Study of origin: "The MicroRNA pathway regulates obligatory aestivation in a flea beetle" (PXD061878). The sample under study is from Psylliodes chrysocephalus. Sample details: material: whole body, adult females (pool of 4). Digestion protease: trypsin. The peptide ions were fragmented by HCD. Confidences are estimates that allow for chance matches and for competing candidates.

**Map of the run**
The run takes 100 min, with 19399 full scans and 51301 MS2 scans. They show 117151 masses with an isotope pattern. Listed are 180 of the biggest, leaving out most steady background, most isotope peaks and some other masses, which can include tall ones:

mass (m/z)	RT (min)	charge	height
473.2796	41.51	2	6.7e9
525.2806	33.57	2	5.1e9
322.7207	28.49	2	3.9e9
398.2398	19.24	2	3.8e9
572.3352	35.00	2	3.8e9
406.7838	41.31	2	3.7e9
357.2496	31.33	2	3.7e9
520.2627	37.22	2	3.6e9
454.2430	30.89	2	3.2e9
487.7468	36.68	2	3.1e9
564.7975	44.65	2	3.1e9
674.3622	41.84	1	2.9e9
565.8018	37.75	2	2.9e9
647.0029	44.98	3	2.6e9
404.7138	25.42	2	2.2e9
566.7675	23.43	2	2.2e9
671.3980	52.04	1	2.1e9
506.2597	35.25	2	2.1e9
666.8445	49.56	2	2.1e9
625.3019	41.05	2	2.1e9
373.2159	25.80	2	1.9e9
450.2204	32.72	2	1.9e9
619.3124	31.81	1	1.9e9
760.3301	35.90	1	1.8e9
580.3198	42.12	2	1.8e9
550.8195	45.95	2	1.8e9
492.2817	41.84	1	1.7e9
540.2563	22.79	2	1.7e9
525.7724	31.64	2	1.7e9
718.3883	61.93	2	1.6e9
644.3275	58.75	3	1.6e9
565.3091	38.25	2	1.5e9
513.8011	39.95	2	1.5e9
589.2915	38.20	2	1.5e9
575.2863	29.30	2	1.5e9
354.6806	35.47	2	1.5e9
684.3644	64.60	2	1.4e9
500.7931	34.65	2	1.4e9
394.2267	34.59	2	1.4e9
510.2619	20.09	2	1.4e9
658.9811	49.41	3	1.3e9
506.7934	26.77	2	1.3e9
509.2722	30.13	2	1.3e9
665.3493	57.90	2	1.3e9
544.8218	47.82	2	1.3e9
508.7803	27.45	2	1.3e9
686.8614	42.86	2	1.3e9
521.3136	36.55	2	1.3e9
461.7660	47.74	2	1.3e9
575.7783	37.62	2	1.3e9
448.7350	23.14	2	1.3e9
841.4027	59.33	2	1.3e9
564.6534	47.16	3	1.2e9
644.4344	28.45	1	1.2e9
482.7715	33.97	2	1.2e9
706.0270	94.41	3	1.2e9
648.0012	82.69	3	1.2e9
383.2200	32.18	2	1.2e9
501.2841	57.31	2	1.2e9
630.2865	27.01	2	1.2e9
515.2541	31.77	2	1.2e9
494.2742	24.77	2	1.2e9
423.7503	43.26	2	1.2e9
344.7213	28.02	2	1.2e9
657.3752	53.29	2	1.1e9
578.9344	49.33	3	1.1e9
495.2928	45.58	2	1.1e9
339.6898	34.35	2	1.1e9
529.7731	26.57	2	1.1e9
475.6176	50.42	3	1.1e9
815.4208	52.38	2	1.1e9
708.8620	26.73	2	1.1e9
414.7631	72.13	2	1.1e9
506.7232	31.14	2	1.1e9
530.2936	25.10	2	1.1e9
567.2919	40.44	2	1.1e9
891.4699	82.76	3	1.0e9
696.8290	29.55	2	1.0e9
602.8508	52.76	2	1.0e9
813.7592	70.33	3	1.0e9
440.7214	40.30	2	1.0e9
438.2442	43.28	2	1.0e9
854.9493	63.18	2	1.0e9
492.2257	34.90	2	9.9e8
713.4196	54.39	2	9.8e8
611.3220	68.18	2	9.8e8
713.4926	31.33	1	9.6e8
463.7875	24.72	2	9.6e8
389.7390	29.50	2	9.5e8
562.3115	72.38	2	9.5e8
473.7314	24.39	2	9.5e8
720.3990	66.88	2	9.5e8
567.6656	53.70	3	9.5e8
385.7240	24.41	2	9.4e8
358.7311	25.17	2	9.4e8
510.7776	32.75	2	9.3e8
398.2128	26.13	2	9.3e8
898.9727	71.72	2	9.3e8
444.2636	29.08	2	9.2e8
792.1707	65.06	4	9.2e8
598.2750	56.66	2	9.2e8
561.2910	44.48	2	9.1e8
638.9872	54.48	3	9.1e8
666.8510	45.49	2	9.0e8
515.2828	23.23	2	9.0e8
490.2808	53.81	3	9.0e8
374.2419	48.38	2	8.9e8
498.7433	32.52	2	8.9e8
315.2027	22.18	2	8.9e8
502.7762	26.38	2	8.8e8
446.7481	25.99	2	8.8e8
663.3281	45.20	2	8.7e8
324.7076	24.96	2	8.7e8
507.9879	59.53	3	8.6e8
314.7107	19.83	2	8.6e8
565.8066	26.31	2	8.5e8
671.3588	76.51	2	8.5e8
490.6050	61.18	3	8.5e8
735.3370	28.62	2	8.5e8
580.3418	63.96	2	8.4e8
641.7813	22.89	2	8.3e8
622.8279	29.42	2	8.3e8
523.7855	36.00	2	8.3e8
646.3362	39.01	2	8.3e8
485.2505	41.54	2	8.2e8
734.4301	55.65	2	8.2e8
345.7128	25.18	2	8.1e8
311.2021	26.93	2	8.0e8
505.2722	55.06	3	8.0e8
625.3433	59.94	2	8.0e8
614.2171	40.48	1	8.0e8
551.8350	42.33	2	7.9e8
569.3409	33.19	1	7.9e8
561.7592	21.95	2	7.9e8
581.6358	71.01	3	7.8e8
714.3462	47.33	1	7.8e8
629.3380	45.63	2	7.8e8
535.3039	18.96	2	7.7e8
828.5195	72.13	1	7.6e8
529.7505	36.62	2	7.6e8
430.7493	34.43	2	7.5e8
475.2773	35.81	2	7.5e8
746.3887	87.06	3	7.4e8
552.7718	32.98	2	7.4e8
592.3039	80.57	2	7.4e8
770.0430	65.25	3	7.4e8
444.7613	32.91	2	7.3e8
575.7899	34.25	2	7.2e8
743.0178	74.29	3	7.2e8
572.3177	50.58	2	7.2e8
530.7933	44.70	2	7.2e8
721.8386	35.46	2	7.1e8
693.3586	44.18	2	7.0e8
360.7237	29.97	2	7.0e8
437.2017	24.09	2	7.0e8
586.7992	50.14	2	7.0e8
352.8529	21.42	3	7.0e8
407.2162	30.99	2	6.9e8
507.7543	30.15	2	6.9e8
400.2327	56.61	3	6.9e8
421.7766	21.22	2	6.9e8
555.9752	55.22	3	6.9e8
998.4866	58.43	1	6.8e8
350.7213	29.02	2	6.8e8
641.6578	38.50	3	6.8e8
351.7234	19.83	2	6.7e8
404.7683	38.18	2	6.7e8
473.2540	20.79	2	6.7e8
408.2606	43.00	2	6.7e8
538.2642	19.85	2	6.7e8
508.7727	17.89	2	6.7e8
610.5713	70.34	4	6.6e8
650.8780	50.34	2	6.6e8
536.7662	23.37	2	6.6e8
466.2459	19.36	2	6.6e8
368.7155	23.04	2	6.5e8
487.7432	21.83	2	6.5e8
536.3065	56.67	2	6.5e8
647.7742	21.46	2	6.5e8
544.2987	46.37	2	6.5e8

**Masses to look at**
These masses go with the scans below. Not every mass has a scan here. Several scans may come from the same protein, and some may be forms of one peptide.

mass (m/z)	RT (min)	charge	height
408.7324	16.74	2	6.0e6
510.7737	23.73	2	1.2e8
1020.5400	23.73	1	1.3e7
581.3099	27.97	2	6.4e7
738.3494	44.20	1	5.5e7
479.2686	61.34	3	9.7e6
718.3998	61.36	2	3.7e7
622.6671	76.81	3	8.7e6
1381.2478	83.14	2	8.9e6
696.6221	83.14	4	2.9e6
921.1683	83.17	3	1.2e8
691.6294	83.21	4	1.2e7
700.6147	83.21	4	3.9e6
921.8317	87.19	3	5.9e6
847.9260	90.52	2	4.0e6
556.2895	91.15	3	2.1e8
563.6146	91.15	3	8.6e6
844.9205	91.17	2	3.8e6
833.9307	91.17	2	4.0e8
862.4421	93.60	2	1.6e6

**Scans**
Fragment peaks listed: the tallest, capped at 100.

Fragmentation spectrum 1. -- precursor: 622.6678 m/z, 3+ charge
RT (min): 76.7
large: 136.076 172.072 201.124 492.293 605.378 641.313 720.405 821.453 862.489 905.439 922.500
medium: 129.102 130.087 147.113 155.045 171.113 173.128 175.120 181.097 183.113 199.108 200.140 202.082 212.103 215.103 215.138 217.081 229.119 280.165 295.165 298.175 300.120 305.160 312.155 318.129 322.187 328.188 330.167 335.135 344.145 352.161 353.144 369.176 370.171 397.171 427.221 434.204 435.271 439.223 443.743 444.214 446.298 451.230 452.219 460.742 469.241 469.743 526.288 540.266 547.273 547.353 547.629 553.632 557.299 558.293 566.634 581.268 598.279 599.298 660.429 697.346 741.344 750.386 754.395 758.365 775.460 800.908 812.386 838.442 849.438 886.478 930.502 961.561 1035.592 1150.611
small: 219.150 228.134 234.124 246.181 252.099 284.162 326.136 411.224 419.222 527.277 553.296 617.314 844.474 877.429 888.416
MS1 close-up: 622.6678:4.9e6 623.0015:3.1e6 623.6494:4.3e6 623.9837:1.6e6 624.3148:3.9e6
Interpreted peaks:
  147.113 y1
  246.181 y2
  446.298 y4
  547.353 y5
  660.429 y6
  775.460 y7
  862.489 y8
  961.561 y9
  200.140 b2
  444.214 b4
  557.299 b5
  758.365 b7
  905.439 b8
  129.102 y1-H2O
  130.087 y1-NH3
  215.138 y4-NH3^2
  844.474 y8-H2O
  183.113 b2-NH3
  540.266 b5-NH3
  741.344 b7-NH3
  888.416 b8-NH3
Top hit: AKDEISNFVSDLTSLVK, very strong, 99%
From: Uncharacterized protein (PSYICH_LOCUS3231, A0A9P0CLP0)

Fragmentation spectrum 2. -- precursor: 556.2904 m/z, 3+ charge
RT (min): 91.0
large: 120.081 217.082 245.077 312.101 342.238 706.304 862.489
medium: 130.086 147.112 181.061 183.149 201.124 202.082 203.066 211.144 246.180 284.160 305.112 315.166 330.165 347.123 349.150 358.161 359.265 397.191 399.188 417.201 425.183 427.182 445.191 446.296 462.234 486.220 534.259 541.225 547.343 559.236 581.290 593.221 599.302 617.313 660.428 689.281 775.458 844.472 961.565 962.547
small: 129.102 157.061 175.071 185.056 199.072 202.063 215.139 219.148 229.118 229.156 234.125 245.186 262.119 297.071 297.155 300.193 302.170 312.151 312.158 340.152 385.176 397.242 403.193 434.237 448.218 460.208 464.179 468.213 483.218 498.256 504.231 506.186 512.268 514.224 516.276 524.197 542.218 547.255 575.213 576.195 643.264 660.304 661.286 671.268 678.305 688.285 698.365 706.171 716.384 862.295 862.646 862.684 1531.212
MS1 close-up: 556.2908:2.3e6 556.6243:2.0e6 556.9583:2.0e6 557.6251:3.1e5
Relative to scan 1, the neutral mass is about 199.13 Da lighter. The peaks in common include scan 1's y1, y2, y4, y5, y6, y7, y8 and y9. Shifted by that mass: that scan's b4 to 245.077 (b2 here), b5 to 358.161 (b3 here), b7 to 559.236 (b5 here), b8 to 706.304 (b6 here).
Interpreted peaks:
  147.112 y1
  246.180 y2
  359.265 y3
  446.296 y4
  547.343 y5
  660.428 y6
  775.458 y7
  862.489 y8
  961.565 y9
  245.077 b2
  358.161 b3
  445.191 b4
  559.236 b5
  706.304 b6
  129.102 y1-H2O
  130.086 y1-NH3
  229.156 y2-NH3
  342.238 y3-NH3
  215.139 y4-NH3^2
  844.472 y8-H2O
  340.152 b3-H2O
  427.182 b4-H2O
  541.225 b5-H2O
  542.218 b5-NH3
  688.285 b6-H2O
  689.281 b6-NH3
  217.082 a2
  330.165 a3
  417.201 a4
  678.305 a6
  175.071 int(SD-CO)
  185.056 int(SD-H2O)
  201.124 int(IS)
  202.082 int(SN)
  203.066 int(SD)
  229.118 int(DL)
  234.125 int(NF-CO)
  262.119 int(NF)
  284.160 int(LTS-H2O)
  297.155 int(ISN-H2O)
  300.193 int(SLV)
  302.170 int(LTS)
  315.166 int(ISN)
  349.150 int(SNF)
  448.218 int(SNFV)
  462.234 int(ISNF)
  120.081 immonium F
Top hit: DEISNFVSDLTSLVK, very strong, 99%
From: Uncharacterized protein (PSYICH_LOCUS3231, A0A9P0CLP0)

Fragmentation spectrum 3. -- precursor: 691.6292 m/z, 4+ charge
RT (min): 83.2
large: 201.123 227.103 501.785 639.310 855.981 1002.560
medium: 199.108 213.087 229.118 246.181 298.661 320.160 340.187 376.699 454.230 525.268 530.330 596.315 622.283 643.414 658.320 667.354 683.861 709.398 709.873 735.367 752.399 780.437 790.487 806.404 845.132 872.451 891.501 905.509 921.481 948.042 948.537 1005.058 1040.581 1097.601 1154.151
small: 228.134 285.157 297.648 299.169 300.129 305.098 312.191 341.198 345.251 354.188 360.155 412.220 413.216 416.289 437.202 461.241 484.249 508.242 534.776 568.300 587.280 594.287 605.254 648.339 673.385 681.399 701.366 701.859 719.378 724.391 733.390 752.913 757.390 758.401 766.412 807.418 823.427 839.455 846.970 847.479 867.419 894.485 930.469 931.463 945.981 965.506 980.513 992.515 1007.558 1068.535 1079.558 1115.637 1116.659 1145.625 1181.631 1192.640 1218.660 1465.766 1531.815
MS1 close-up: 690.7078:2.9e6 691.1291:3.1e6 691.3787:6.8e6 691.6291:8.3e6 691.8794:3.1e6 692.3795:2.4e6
Interpreted peaks:
  246.181 y2
  345.251 y3
  416.289 y4
  530.330 y5
  643.414 y6
  790.487 y7
  905.509 y8
  1002.560 y9
  501.785 y9^2
  1115.637 y10
  855.981 y15^2
  891.501 y16^2
  948.042 y17^2
  1005.058 y18^2
  1040.581 y19^2
  1097.601 y20^2
  1154.151 y21^2
  1218.660 y22^2
  845.132 y23^3
  229.118 b2
  568.300 b5
  867.419 b8
  980.513 b9
  709.398 b13^2
  1531.815 b14
  766.412 b14^2
  846.970 y15-H2O^2
  847.479 y15-NH3^2
  1145.625 y21-NH3^2
  437.202 b4-H2O
  735.367 b7-H2O
  201.123 a2
  199.108 int(PE-CO)
  213.087 int(PD)
  227.103 int(PE)
  228.134 int(IN)
  285.157 int(NAV)
  299.169 int(INA)
  300.129 int(NAN)
  340.187 int(IPE)
  360.155 int(PDF)
  413.216 int(INAN)
  454.230 int(PEIN)
  525.268 int(PEINA)
  587.280 int(PDFIN)
  596.315 int(PIRND)
  639.310 int(PEINAN)
  658.320 int(PDFINA)
  948.537 y17^2 isotope
Top hit: DIPEINANLAPIRNDLPDFINAVVK selected as M+2, very strong, 99%
From: Uncharacterized protein (PSYICH_LOCUS3231, A0A9P0CLP0)

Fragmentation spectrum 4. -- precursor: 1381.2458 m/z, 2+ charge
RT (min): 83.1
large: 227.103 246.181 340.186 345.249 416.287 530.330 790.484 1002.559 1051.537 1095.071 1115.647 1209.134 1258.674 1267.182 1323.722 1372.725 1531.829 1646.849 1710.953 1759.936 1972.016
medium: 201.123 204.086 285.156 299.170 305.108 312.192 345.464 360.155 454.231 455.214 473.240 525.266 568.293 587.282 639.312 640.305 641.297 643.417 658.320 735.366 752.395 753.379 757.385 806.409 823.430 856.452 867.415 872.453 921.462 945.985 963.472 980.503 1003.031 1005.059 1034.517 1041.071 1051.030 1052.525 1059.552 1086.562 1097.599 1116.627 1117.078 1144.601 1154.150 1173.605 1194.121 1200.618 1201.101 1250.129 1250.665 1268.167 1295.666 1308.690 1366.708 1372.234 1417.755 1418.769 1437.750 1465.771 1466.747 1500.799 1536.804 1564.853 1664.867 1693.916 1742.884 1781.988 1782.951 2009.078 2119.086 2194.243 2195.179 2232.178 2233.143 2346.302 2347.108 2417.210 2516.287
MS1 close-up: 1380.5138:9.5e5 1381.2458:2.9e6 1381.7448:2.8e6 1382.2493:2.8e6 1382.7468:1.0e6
Interpreted peaks:
  246.181 y2
  345.249 y3
  416.287 y4
  530.330 y5
  643.417 y6
  790.484 y7
  1002.559 y9
  1115.647 y10
  1500.799 y13
  1710.953 y15
  1781.988 y16
  1005.059 y18^2
  1097.599 y20^2
  1154.150 y21^2
  1267.182 y23^2
  1323.722 y24^2
  455.214 b4
  568.293 b5
  753.379 b7
  867.415 b8
  980.503 b9
  1051.537 b10
  1417.755 b13
  1531.829 b14
  1646.849 b15
  1759.936 b16
  1972.016 b18
  2119.086 b19
  2232.178 b20
  1173.605 b21^2
  2417.210 b22
  1209.134 b22^2
  2516.287 b23
  1258.674 b23^2
  1693.916 y15-NH3
  735.366 b7-H2O
  963.472 b9-NH3
  1034.517 b10-NH3
  1742.884 b16-NH3
  1051.030 b19-H2O^2
  1200.618 b22-NH3^2
  1250.129 b23-NH3^2
  201.123 a2
  1372.234 p-H2O^2
  1372.725 p-NH3^2
  227.103 int(PE)
  285.156 int(NAV)
  299.170 int(INA)
  340.186 int(IPE)
  360.155 int(PDF)
  454.231 int(PEIN)
  473.240 int(LPDF)
  525.266 int(PEINA)
  587.282 int(PDFIN)
  639.312 int(PEINAN)
  658.320 int(PDFINA)
  1418.769 b13 isotope
Top hit: DIPEINANLAPIRNDLPDFINAVVK, very strong, 99%
From: Uncharacterized protein (PSYICH_LOCUS3231, A0A9P0CLP0)

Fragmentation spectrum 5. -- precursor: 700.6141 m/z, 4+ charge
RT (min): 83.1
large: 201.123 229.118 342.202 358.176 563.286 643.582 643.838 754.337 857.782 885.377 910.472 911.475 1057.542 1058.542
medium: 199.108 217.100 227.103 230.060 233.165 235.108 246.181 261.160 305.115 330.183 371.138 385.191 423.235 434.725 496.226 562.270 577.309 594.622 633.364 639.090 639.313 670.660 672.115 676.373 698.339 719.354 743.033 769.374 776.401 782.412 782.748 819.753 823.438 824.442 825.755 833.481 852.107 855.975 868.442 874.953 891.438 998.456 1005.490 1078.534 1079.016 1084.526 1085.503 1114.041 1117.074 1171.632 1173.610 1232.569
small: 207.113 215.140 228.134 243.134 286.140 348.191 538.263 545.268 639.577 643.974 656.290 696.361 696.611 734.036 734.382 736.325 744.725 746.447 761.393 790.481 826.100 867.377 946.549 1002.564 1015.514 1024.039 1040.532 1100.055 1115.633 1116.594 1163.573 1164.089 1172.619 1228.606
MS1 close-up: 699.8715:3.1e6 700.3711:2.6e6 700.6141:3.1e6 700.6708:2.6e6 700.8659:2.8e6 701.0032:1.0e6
Interpreted peaks:
  246.181 y2
  790.481 y7
  1002.564 y9
  1115.633 y10
  874.953 y15^2
  910.472 y16^2
  1024.039 y18^2
  744.725 y20^3
  782.412 y21^3
  857.782 y23^3
  643.582 y23^4
  229.118 b2
  1005.490 b18^2
  1079.016 b19^2
  1015.514 y18-NH3^2
  201.123 a2
  696.361 p-NH3^4
  639.313 int(PEINAN)
  643.838 y23^4 isotope
  696.611 p-NH3^4 isotope
  782.748 y21^3 isotope
Top hit: DIPEINANLAPIRNDLPDFINAVVK plus a calcium ion in place of two protons (+37.947 Da), site not determined, weak, 40%
From: Uncharacterized protein (PSYICH_LOCUS3231, A0A9P0CLP0), if the peptide is right

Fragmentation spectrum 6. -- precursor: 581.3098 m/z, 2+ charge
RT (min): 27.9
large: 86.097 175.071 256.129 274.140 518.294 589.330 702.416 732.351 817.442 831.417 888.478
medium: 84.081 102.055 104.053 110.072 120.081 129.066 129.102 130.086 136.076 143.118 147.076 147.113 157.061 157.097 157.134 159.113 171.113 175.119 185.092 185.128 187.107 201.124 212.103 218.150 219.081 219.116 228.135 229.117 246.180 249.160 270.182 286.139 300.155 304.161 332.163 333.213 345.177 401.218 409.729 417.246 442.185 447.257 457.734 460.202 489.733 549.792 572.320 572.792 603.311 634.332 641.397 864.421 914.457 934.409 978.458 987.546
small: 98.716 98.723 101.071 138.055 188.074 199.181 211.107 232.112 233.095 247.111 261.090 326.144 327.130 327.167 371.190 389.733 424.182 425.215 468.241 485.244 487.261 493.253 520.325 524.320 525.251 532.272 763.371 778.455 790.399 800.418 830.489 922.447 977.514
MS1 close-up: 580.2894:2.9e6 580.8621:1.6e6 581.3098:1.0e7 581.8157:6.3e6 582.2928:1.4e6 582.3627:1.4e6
Interpreted peaks:
  147.113 y1
  246.180 y2
  333.213 y3
  447.257 y4
  518.294 y5
  589.330 y6
  702.416 y7
  817.442 y8
  888.478 y9
  987.546 y10
  175.071 b2
  274.140 b3
  345.177 b4
  460.202 b5
  129.102 y1-H2O
  130.086 y1-NH3
  800.418 y8-NH3
  157.061 b2-H2O
  256.129 b3-H2O
  327.167 b4-H2O
  147.076 a2
  572.792 p-NH3^2
  143.118 int(VA-CO)
  159.113 int(SV-CO)
  171.113 int(VA)
  187.107 int(SV)
  201.124 int(DI-CO)
  229.117 int(DI)
  286.139 int(VAD)
  300.155 int(ADI)
  371.190 int(ADIA)
  84.081 immonium K-NH3
  86.097 immonium L/I
Top hit: SSVADIAANSVK, very strong, 99%
From: Uncharacterized protein (PSYICH_LOCUS3231, A0A9P0CLP0)
Likely interfering peptide: LAM(ox)VEADLER, 2+, precursor 581.79. Ions: y1 175.119, b2 185.128, y2 304.161, b3 332.163, y3 417.246, y4 532.272, y5 603.311, y6 732.351, y7 831.417, y8 978.458

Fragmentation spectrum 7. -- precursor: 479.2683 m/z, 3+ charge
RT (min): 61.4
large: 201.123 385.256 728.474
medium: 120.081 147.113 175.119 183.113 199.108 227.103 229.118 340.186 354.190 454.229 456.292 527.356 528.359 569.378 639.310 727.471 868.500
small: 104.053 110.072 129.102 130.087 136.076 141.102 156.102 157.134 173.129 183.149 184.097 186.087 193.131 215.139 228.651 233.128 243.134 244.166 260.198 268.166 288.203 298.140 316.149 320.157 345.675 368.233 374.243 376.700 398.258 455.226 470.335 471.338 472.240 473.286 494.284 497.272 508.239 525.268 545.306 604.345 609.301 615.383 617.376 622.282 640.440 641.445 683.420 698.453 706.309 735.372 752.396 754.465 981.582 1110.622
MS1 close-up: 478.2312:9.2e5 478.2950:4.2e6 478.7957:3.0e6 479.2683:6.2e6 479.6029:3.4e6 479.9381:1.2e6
Compared with scan 4, this peptide measures about 1325.69 Da lighter. Moved by the same mass, divided by the ion's charge: scan 4's y15 to 385.256 (y3 here), y16 to 456.292 (y4 here), y23^2 to 604.345 (y11^2 here).
Interpreted peaks:
  175.119 y1
  288.203 y2
  385.256 y3
  193.131 y3^2
  456.292 y4
  228.651 y4^2
  569.378 y5
  683.420 y6
  868.500 y8
  981.582 y9
  1110.622 y10
  604.345 y11^2
  229.118 b2
  368.233 y3-NH3
  735.372 b7-H2O
  201.123 a2
  186.087 int(NA)
  199.108 int(PE-CO)
  215.139 int(EI-CO)
  227.103 int(PE)
  243.134 int(EI)
  340.186 int(IPE)
  454.229 int(PEIN)
  525.268 int(PEINA)
  639.310 int(PEINAN)
Top hit: DIPEINANLAPIR, very strong, 99%
From: Uncharacterized protein (PSYICH_LOCUS3231, A0A9P0CLP0)
Likely interfering peptide: DISLGPLLK, 2+, precursor 478.30. Ions: y1 147.113, y2 260.198, b3 316.149, y4 470.335, y5 527.356, y6 640.440, y7 727.471

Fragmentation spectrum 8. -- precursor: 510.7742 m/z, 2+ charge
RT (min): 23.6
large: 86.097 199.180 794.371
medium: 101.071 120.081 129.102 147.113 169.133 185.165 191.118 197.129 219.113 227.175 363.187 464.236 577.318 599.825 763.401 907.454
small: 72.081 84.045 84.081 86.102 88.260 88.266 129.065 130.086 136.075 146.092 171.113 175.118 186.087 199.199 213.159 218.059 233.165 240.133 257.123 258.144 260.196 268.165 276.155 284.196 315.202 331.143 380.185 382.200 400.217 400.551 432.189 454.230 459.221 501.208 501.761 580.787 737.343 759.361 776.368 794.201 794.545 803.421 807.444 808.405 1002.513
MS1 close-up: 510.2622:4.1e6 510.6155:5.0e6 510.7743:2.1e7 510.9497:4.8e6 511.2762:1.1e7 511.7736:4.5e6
Interpreted peaks:
  147.113 y1
  276.155 y2
  363.187 y3
  464.236 y4
  577.318 y5
  737.343 y6
  794.371 y7
  907.454 y8
  454.230 y8^2
  227.175 b2
  284.196 b3
  129.102 y1-H2O
  130.086 y1-NH3
  258.144 y2-H2O
  199.180 a2
  171.113 int(IG)
  218.059 int(GC(cam))
  331.143 int(IGC(cam))
  432.189 int(GC(cam)IT)
  84.045 immonium E-H2O
  84.081 immonium K-NH3
  86.097 immonium L/I
Top hit: LIGC(cam)ITSEK, very strong, 99%
From: Uncharacterized protein (PSYICH_LOCUS3231, A0A9P0CLP0)

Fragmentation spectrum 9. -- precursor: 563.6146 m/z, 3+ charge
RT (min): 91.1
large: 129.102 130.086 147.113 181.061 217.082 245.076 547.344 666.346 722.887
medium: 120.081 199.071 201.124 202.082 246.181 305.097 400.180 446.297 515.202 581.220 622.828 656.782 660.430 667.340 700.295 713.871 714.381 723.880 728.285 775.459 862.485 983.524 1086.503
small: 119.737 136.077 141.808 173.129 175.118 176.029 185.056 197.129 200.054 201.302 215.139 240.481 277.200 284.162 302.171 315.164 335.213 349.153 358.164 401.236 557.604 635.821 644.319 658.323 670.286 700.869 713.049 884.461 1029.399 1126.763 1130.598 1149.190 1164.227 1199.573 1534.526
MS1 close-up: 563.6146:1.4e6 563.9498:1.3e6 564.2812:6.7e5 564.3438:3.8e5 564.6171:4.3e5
Compared with scan 2, this peptide measures about 21.97 Da heavier. Shared peaks include that scan's b2, b3, y1, y2, y4, y5 and y6. Moved by the same mass: scan 2's y8 to 884.461, y9 to 983.524.
Interpreted peaks:
  147.113 y1
  246.181 y2
  446.297 y4
  547.344 y5
  660.430 y6
  884.461 y8
  983.524 y9
  1130.598 y10
  622.828 y11^2
  666.346 y12^2
  722.887 y13^2
  245.076 b2
  358.164 b3
  1029.399 b9
  129.102 y1-H2O
  130.086 y1-NH3
  215.139 y4-NH3^2
  713.871 y13-H2O^2
  714.381 y13-NH3^2
  217.082 a2
  557.604 p-H2O^3
  173.129 int(IS-CO)
  201.124 int(IS)
  202.082 int(SN)
  284.162 int(LTS-H2O)
  302.171 int(LTS)
  315.164 int(ISN)
  349.153 int(SNF)
  401.236 int(TSLV)
  120.081 immonium F
Top hit: DEISNFVSDLTSLVK and a sodium ion in place of a proton (+21.982 Da), position not fixed by the fragments, strong, 90%
From: Uncharacterized protein (PSYICH_LOCUS3231, A0A9P0CLP0)

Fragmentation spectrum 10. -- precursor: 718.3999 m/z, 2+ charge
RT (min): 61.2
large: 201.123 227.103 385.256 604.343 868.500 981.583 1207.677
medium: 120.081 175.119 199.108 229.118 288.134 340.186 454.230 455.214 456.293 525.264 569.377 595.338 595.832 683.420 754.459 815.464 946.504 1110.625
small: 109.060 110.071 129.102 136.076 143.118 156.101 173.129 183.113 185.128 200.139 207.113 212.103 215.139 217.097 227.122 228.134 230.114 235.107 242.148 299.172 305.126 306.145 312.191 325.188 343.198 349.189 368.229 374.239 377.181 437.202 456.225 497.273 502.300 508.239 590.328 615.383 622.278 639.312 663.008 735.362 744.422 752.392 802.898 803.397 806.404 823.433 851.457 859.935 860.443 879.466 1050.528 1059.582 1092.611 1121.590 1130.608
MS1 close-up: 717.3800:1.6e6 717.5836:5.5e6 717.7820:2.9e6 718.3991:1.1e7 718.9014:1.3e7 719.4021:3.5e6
Same neutral mass as scan 7, at another charge and at about the same time. Recurring here: that scan's y3, y4, y5, y6, y8, y9, y10 and y11^2.
Interpreted peaks:
  175.119 y1
  385.256 y3
  456.293 y4
  569.377 y5
  683.420 y6
  754.459 y7
  868.500 y8
  981.583 y9
  1110.625 y10
  1207.677 y11
  604.343 y11^2
  229.118 b2
  455.214 b4
  368.229 y3-NH3
  1092.611 y10-H2O
  595.338 y11-H2O^2
  595.832 y11-NH3^2
  437.202 b4-H2O
  735.362 b7-H2O
  201.123 a2
  185.128 int(LA)
  199.108 int(PE-CO)
  200.139 int(IN-CO)
  227.103 int(PE)
  228.134 int(IN)
  299.172 int(INA)
  340.186 int(IPE)
  454.230 int(PEIN)
  525.264 int(PEINA)
  639.312 int(PEINAN)
Top hit: DIPEINANLAPIR, very strong, 99%
From: Uncharacterized protein (PSYICH_LOCUS3231, A0A9P0CLP0)

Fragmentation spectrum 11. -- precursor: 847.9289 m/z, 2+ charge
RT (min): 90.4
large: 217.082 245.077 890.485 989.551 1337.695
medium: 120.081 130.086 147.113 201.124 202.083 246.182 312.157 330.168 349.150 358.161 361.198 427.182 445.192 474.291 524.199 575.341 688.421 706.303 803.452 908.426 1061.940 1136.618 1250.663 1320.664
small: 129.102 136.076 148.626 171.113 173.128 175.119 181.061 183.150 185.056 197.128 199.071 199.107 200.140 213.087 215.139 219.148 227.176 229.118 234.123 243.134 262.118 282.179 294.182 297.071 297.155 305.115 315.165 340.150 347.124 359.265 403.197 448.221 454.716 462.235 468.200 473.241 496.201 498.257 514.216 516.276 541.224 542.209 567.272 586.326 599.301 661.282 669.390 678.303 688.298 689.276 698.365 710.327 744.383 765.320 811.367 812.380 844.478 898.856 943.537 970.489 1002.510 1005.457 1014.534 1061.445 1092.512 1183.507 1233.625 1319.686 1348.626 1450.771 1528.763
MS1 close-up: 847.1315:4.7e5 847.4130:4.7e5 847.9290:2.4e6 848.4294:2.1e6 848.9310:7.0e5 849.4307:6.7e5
Compared with scan 2, this peptide measures about 27.99 Da heavier. Shared peaks include scan 2's b2, b3, b4, b6, y1, y2 and y3. Shifted by that mass: that scan's y4 to 474.291, y5 to 575.341, y6 to 688.421, y7 to 803.452, y8 to 890.485.
Interpreted peaks:
  147.113 y1
  246.182 y2
  359.265 y3
  474.291 y4
  575.341 y5
  688.421 y6
  803.452 y7
  890.485 y8
  989.551 y9
  1136.618 y10
  1250.663 y11
  1337.695 y12
  1450.771 y13
  245.077 b2
  358.161 b3
  445.192 b4
  706.303 b6
  129.102 y1-H2O
  130.086 y1-NH3
  1233.625 y11-NH3
  1319.686 y12-H2O
  1320.664 y12-NH3
  340.150 b3-H2O
  427.182 b4-H2O
  541.224 b5-H2O
  542.209 b5-NH3
  688.298 b6-H2O
  689.276 b6-NH3
  217.082 a2
  330.168 a3
  173.128 int(IS-CO)
  197.128 int(LT-H2O)
  201.124 int(IS)
  202.083 int(SN)
  215.139 int(LT)
  229.118 int(DL)
  234.123 int(NF-CO)
  243.134 int(EI)
  262.118 int(NF)
  297.155 int(ISN-H2O)
  315.165 int(ISN)
  349.150 int(SNF)
  448.221 int(SNFV)
  462.235 int(ISNF)
  120.081 immonium F
Top hit: DEISNFVSDLTS(fo)LVK, strong, 90%
From: Uncharacterized protein (PSYICH_LOCUS3231, A0A9P0CLP0)

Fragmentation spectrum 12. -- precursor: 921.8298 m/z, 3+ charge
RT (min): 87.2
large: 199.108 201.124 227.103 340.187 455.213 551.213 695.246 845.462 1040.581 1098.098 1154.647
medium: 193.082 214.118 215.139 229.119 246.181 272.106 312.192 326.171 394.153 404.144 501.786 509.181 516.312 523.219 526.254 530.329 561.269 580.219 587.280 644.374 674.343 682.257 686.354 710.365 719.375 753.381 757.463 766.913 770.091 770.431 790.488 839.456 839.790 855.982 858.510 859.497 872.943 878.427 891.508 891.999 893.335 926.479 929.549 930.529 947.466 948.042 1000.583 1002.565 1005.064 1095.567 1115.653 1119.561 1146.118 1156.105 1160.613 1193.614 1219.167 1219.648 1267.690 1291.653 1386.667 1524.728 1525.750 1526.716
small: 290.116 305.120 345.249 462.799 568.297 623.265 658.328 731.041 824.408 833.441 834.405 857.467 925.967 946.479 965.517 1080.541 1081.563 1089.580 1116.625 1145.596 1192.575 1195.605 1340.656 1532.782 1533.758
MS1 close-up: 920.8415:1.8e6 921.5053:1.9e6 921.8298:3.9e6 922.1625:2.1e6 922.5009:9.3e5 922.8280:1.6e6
Interpreted peaks:
  246.181 y2
  345.249 y3
  530.329 y5
  790.488 y7
  1002.565 y9
  501.786 y9^2
  1115.653 y10
  855.982 y15^2
  891.508 y16^2
  948.042 y17^2
  1005.064 y18^2
  1040.581 y19^2
  1098.098 y20^2
  1154.647 y21^2
  1219.167 y22^2
  1267.690 y23^2
  845.462 y23^3
  229.119 b2
  326.171 b3
  455.213 b4
  568.297 b5
  766.913 b14^2
  1089.580 y20-NH3^2
  1146.118 y21-NH3^2
  201.124 a2
  340.187 int(IPE)
  526.254 int(PEIN(deam)A)
  587.280 int(PDFIN)
Top hit: DIPEIN(deam)ANLAPIRNDLPDFINAVVK selected as M+1, strong, 90%
From: Uncharacterized protein (PSYICH_LOCUS3231, A0A9P0CLP0)

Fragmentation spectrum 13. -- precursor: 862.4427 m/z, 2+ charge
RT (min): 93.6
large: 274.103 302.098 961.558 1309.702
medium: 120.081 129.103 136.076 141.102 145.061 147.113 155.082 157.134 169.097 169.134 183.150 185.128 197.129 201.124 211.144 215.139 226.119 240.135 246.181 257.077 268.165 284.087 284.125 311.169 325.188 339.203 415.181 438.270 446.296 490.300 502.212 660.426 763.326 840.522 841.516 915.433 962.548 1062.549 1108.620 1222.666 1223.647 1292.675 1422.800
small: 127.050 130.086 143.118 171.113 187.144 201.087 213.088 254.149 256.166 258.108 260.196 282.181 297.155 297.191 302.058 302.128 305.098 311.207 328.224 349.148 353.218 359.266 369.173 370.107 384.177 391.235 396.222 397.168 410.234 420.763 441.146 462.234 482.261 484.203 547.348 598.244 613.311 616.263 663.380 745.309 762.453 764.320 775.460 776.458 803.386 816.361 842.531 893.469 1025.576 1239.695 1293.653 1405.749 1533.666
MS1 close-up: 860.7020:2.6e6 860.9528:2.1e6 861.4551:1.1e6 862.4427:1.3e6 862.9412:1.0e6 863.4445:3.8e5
Against scan 2, this peptide measures about 57.02 Da heavier. Recurring here: scan 2's y1, y2, y3, y4, y5, y6, y7 and y9. Shifted by that mass: that scan's b2 to 302.098, b3 to 415.181, b4 to 502.212, b5 to 616.263, b6 to 763.326.
Interpreted peaks:
  147.113 y1
  246.181 y2
  359.266 y3
  446.296 y4
  547.348 y5
  660.426 y6
  775.460 y7
  961.558 y9
  1108.620 y10
  1222.666 y11
  1309.702 y12
  1422.800 y13
  302.098 b2
  415.181 b3
  502.212 b4
  616.263 b5
  763.326 b6
  129.103 y1-H2O
  130.086 y1-NH3
  1292.675 y12-NH3
  1405.749 y13-NH3
  284.087 b2-H2O
  397.168 b3-H2O
  484.203 b4-H2O
  598.244 b5-H2O
  745.309 b6-H2O
  145.061 a1
  274.103 a2
  187.144 int(LT-CO)
  197.129 int(LT-H2O)
  201.124 int(IS)
  215.139 int(LT)
  349.148 int(SNF)
  462.234 int(ISNF)
  120.081 immonium F
Top hit: (cam)-DEISNFVSDLTSLVK, moderate, 70%
From: Uncharacterized protein (PSYICH_LOCUS3231, A0A9P0CLP0), if the peptide is right

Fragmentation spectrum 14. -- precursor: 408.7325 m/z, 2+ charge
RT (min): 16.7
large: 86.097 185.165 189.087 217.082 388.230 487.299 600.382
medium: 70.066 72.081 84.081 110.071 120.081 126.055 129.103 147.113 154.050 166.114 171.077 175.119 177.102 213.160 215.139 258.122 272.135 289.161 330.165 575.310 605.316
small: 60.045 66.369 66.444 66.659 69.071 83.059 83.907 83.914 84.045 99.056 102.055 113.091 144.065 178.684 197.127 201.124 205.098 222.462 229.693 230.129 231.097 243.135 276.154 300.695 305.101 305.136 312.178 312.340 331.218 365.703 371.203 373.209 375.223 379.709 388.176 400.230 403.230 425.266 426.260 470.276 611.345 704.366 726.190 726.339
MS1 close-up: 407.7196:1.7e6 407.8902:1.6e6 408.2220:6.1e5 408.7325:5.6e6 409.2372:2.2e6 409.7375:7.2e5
Interpreted peaks:
  175.119 y1
  289.161 y2
  388.230 y3
  487.299 y4
  600.382 y5
  300.695 y5^2
  217.082 b2
  330.165 b3
  272.135 y2-NH3
  371.203 y3-NH3
  470.276 y4-NH3
  60.045 a1
  189.087 a2
  185.165 int(IV-CO)
  213.160 int(IV)
  215.139 int(EI-CO)
  243.135 int(EI)
  72.081 immonium V
  84.045 immonium E-H2O
  86.097 immonium L/I
  102.055 immonium E
Top hit: SEIVVNR, very strong, 98%
From: Uncharacterized protein (PSYICH_LOCUS3231, A0A9P0CLP0)

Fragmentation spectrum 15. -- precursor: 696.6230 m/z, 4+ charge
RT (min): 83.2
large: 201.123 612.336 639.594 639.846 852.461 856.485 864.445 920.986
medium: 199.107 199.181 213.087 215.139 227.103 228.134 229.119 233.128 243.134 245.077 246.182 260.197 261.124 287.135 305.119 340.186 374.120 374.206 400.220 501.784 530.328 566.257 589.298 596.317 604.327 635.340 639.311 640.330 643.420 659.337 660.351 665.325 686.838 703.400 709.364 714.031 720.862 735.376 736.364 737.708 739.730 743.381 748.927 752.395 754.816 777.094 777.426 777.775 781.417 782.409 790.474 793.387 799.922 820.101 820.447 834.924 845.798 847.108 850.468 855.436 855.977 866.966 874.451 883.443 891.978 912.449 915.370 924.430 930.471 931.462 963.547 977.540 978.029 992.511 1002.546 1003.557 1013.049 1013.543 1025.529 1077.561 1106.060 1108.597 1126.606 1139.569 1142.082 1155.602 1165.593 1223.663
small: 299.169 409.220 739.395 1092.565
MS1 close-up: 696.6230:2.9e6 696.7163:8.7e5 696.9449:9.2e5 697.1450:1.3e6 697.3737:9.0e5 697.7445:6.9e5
Interpreted peaks:
  246.182 y2
  530.328 y5
  643.420 y6
  790.474 y7
  1002.546 y9
  501.784 y9^2
  866.966 y15^2
  1108.597 y20^2
  739.395 y20^3
  777.094 y21^3
  820.101 y22^3
  852.461 y23^3
  639.594 y23^4
  229.119 b2
  834.924 b15^2
  665.325 b6-NH3
  735.376 b7-H2O
  736.364 b7-NH3
  931.462 b17-NH3^2
  201.123 a2
  299.169 int(INA)
  340.186 int(IPE)
  639.311 int(PEINAN)
  639.846 y23^4 isotope
  777.426 y21^3 isotope
Top hit: DIPEINANLAPIRNDLPDFINAVVK with a sodium ion in place of a proton (+21.982 Da); the site is not settled, weak, 40%
From: Uncharacterized protein (PSYICH_LOCUS3231, A0A9P0CLP0), if the peptide is right

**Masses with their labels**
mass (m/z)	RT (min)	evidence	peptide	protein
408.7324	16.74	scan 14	SEIVVNR	Uncharacterized protein (A0A9P0CLP0)
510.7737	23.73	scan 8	LIGC(cam)ITSEK	Uncharacterized protein (A0A9P0CLP0)
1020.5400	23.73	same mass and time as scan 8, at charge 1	LIGC(cam)ITSEK	Uncharacterized protein (A0A9P0CLP0)
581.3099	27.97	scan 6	SSVADIAANSVK	Uncharacterized protein (A0A9P0CLP0)
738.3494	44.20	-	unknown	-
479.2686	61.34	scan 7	DIPEINANLAPIR	Uncharacterized protein (A0A9P0CLP0)
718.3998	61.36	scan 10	DIPEINANLAPIR	Uncharacterized protein (A0A9P0CLP0)
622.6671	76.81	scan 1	AKDEISNFVSDLTSLVK	Uncharacterized protein (A0A9P0CLP0)
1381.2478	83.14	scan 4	DIPEINANLAPIRNDLPDFINAVVK	Uncharacterized protein (A0A9P0CLP0)
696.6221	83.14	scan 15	DIPEINANLAPIRNDLPDFINAVVK with a sodium ion in place of a proton (+21.982 Da); the site is not settled (only a guess)	Uncharacterized protein (A0A9P0CLP0), if the peptide is right
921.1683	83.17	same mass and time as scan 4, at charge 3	DIPEINANLAPIRNDLPDFINAVVK	Uncharacterized protein (A0A9P0CLP0)
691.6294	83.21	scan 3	DIPEINANLAPIRNDLPDFINAVVK selected as M+2	Uncharacterized protein (A0A9P0CLP0)
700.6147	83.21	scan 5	DIPEINANLAPIRNDLPDFINAVVK, carrying a calcium ion in place of two protons (+37.947 Da) at an undetermined site (only a guess)	Uncharacterized protein (A0A9P0CLP0), if the peptide is right
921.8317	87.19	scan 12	DIPEIN(deam)ANLAPIRNDLPDFINAVVK selected as M+1	Uncharacterized protein (A0A9P0CLP0)
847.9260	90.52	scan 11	DEISNFVSDLTS(fo)LVK	Uncharacterized protein (A0A9P0CLP0)
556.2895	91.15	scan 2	DEISNFVSDLTSLVK	Uncharacterized protein (A0A9P0CLP0)
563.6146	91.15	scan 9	DEISNFVSDLTSLVK + a sodium ion in place of a proton (+21.982 Da) (site open)	Uncharacterized protein (A0A9P0CLP0)
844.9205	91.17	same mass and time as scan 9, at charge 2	DEISNFVSDLTSLVK with a sodium ion in place of a proton (+21.982 Da) (unlocalised)	Uncharacterized protein (A0A9P0CLP0)
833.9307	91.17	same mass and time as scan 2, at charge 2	DEISNFVSDLTSLVK	Uncharacterized protein (A0A9P0CLP0)
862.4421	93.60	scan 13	(cam)-DEISNFVSDLTSLVK (uncertain)	Uncharacterized protein (A0A9P0CLP0), if the peptide is right

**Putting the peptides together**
- Scans 1, 2, 3, 4, 6, 7, 8, 9, 10, 11, 12 and 14: 7 peptides of Uncharacterized protein (PSYICH_LOCUS3231, A0A9P0CLP0). These scans cover residues 44-50, 106-126, 132-148 and 192-216 of its 242 residues. Scans 5, 13 and 15 may belong here too.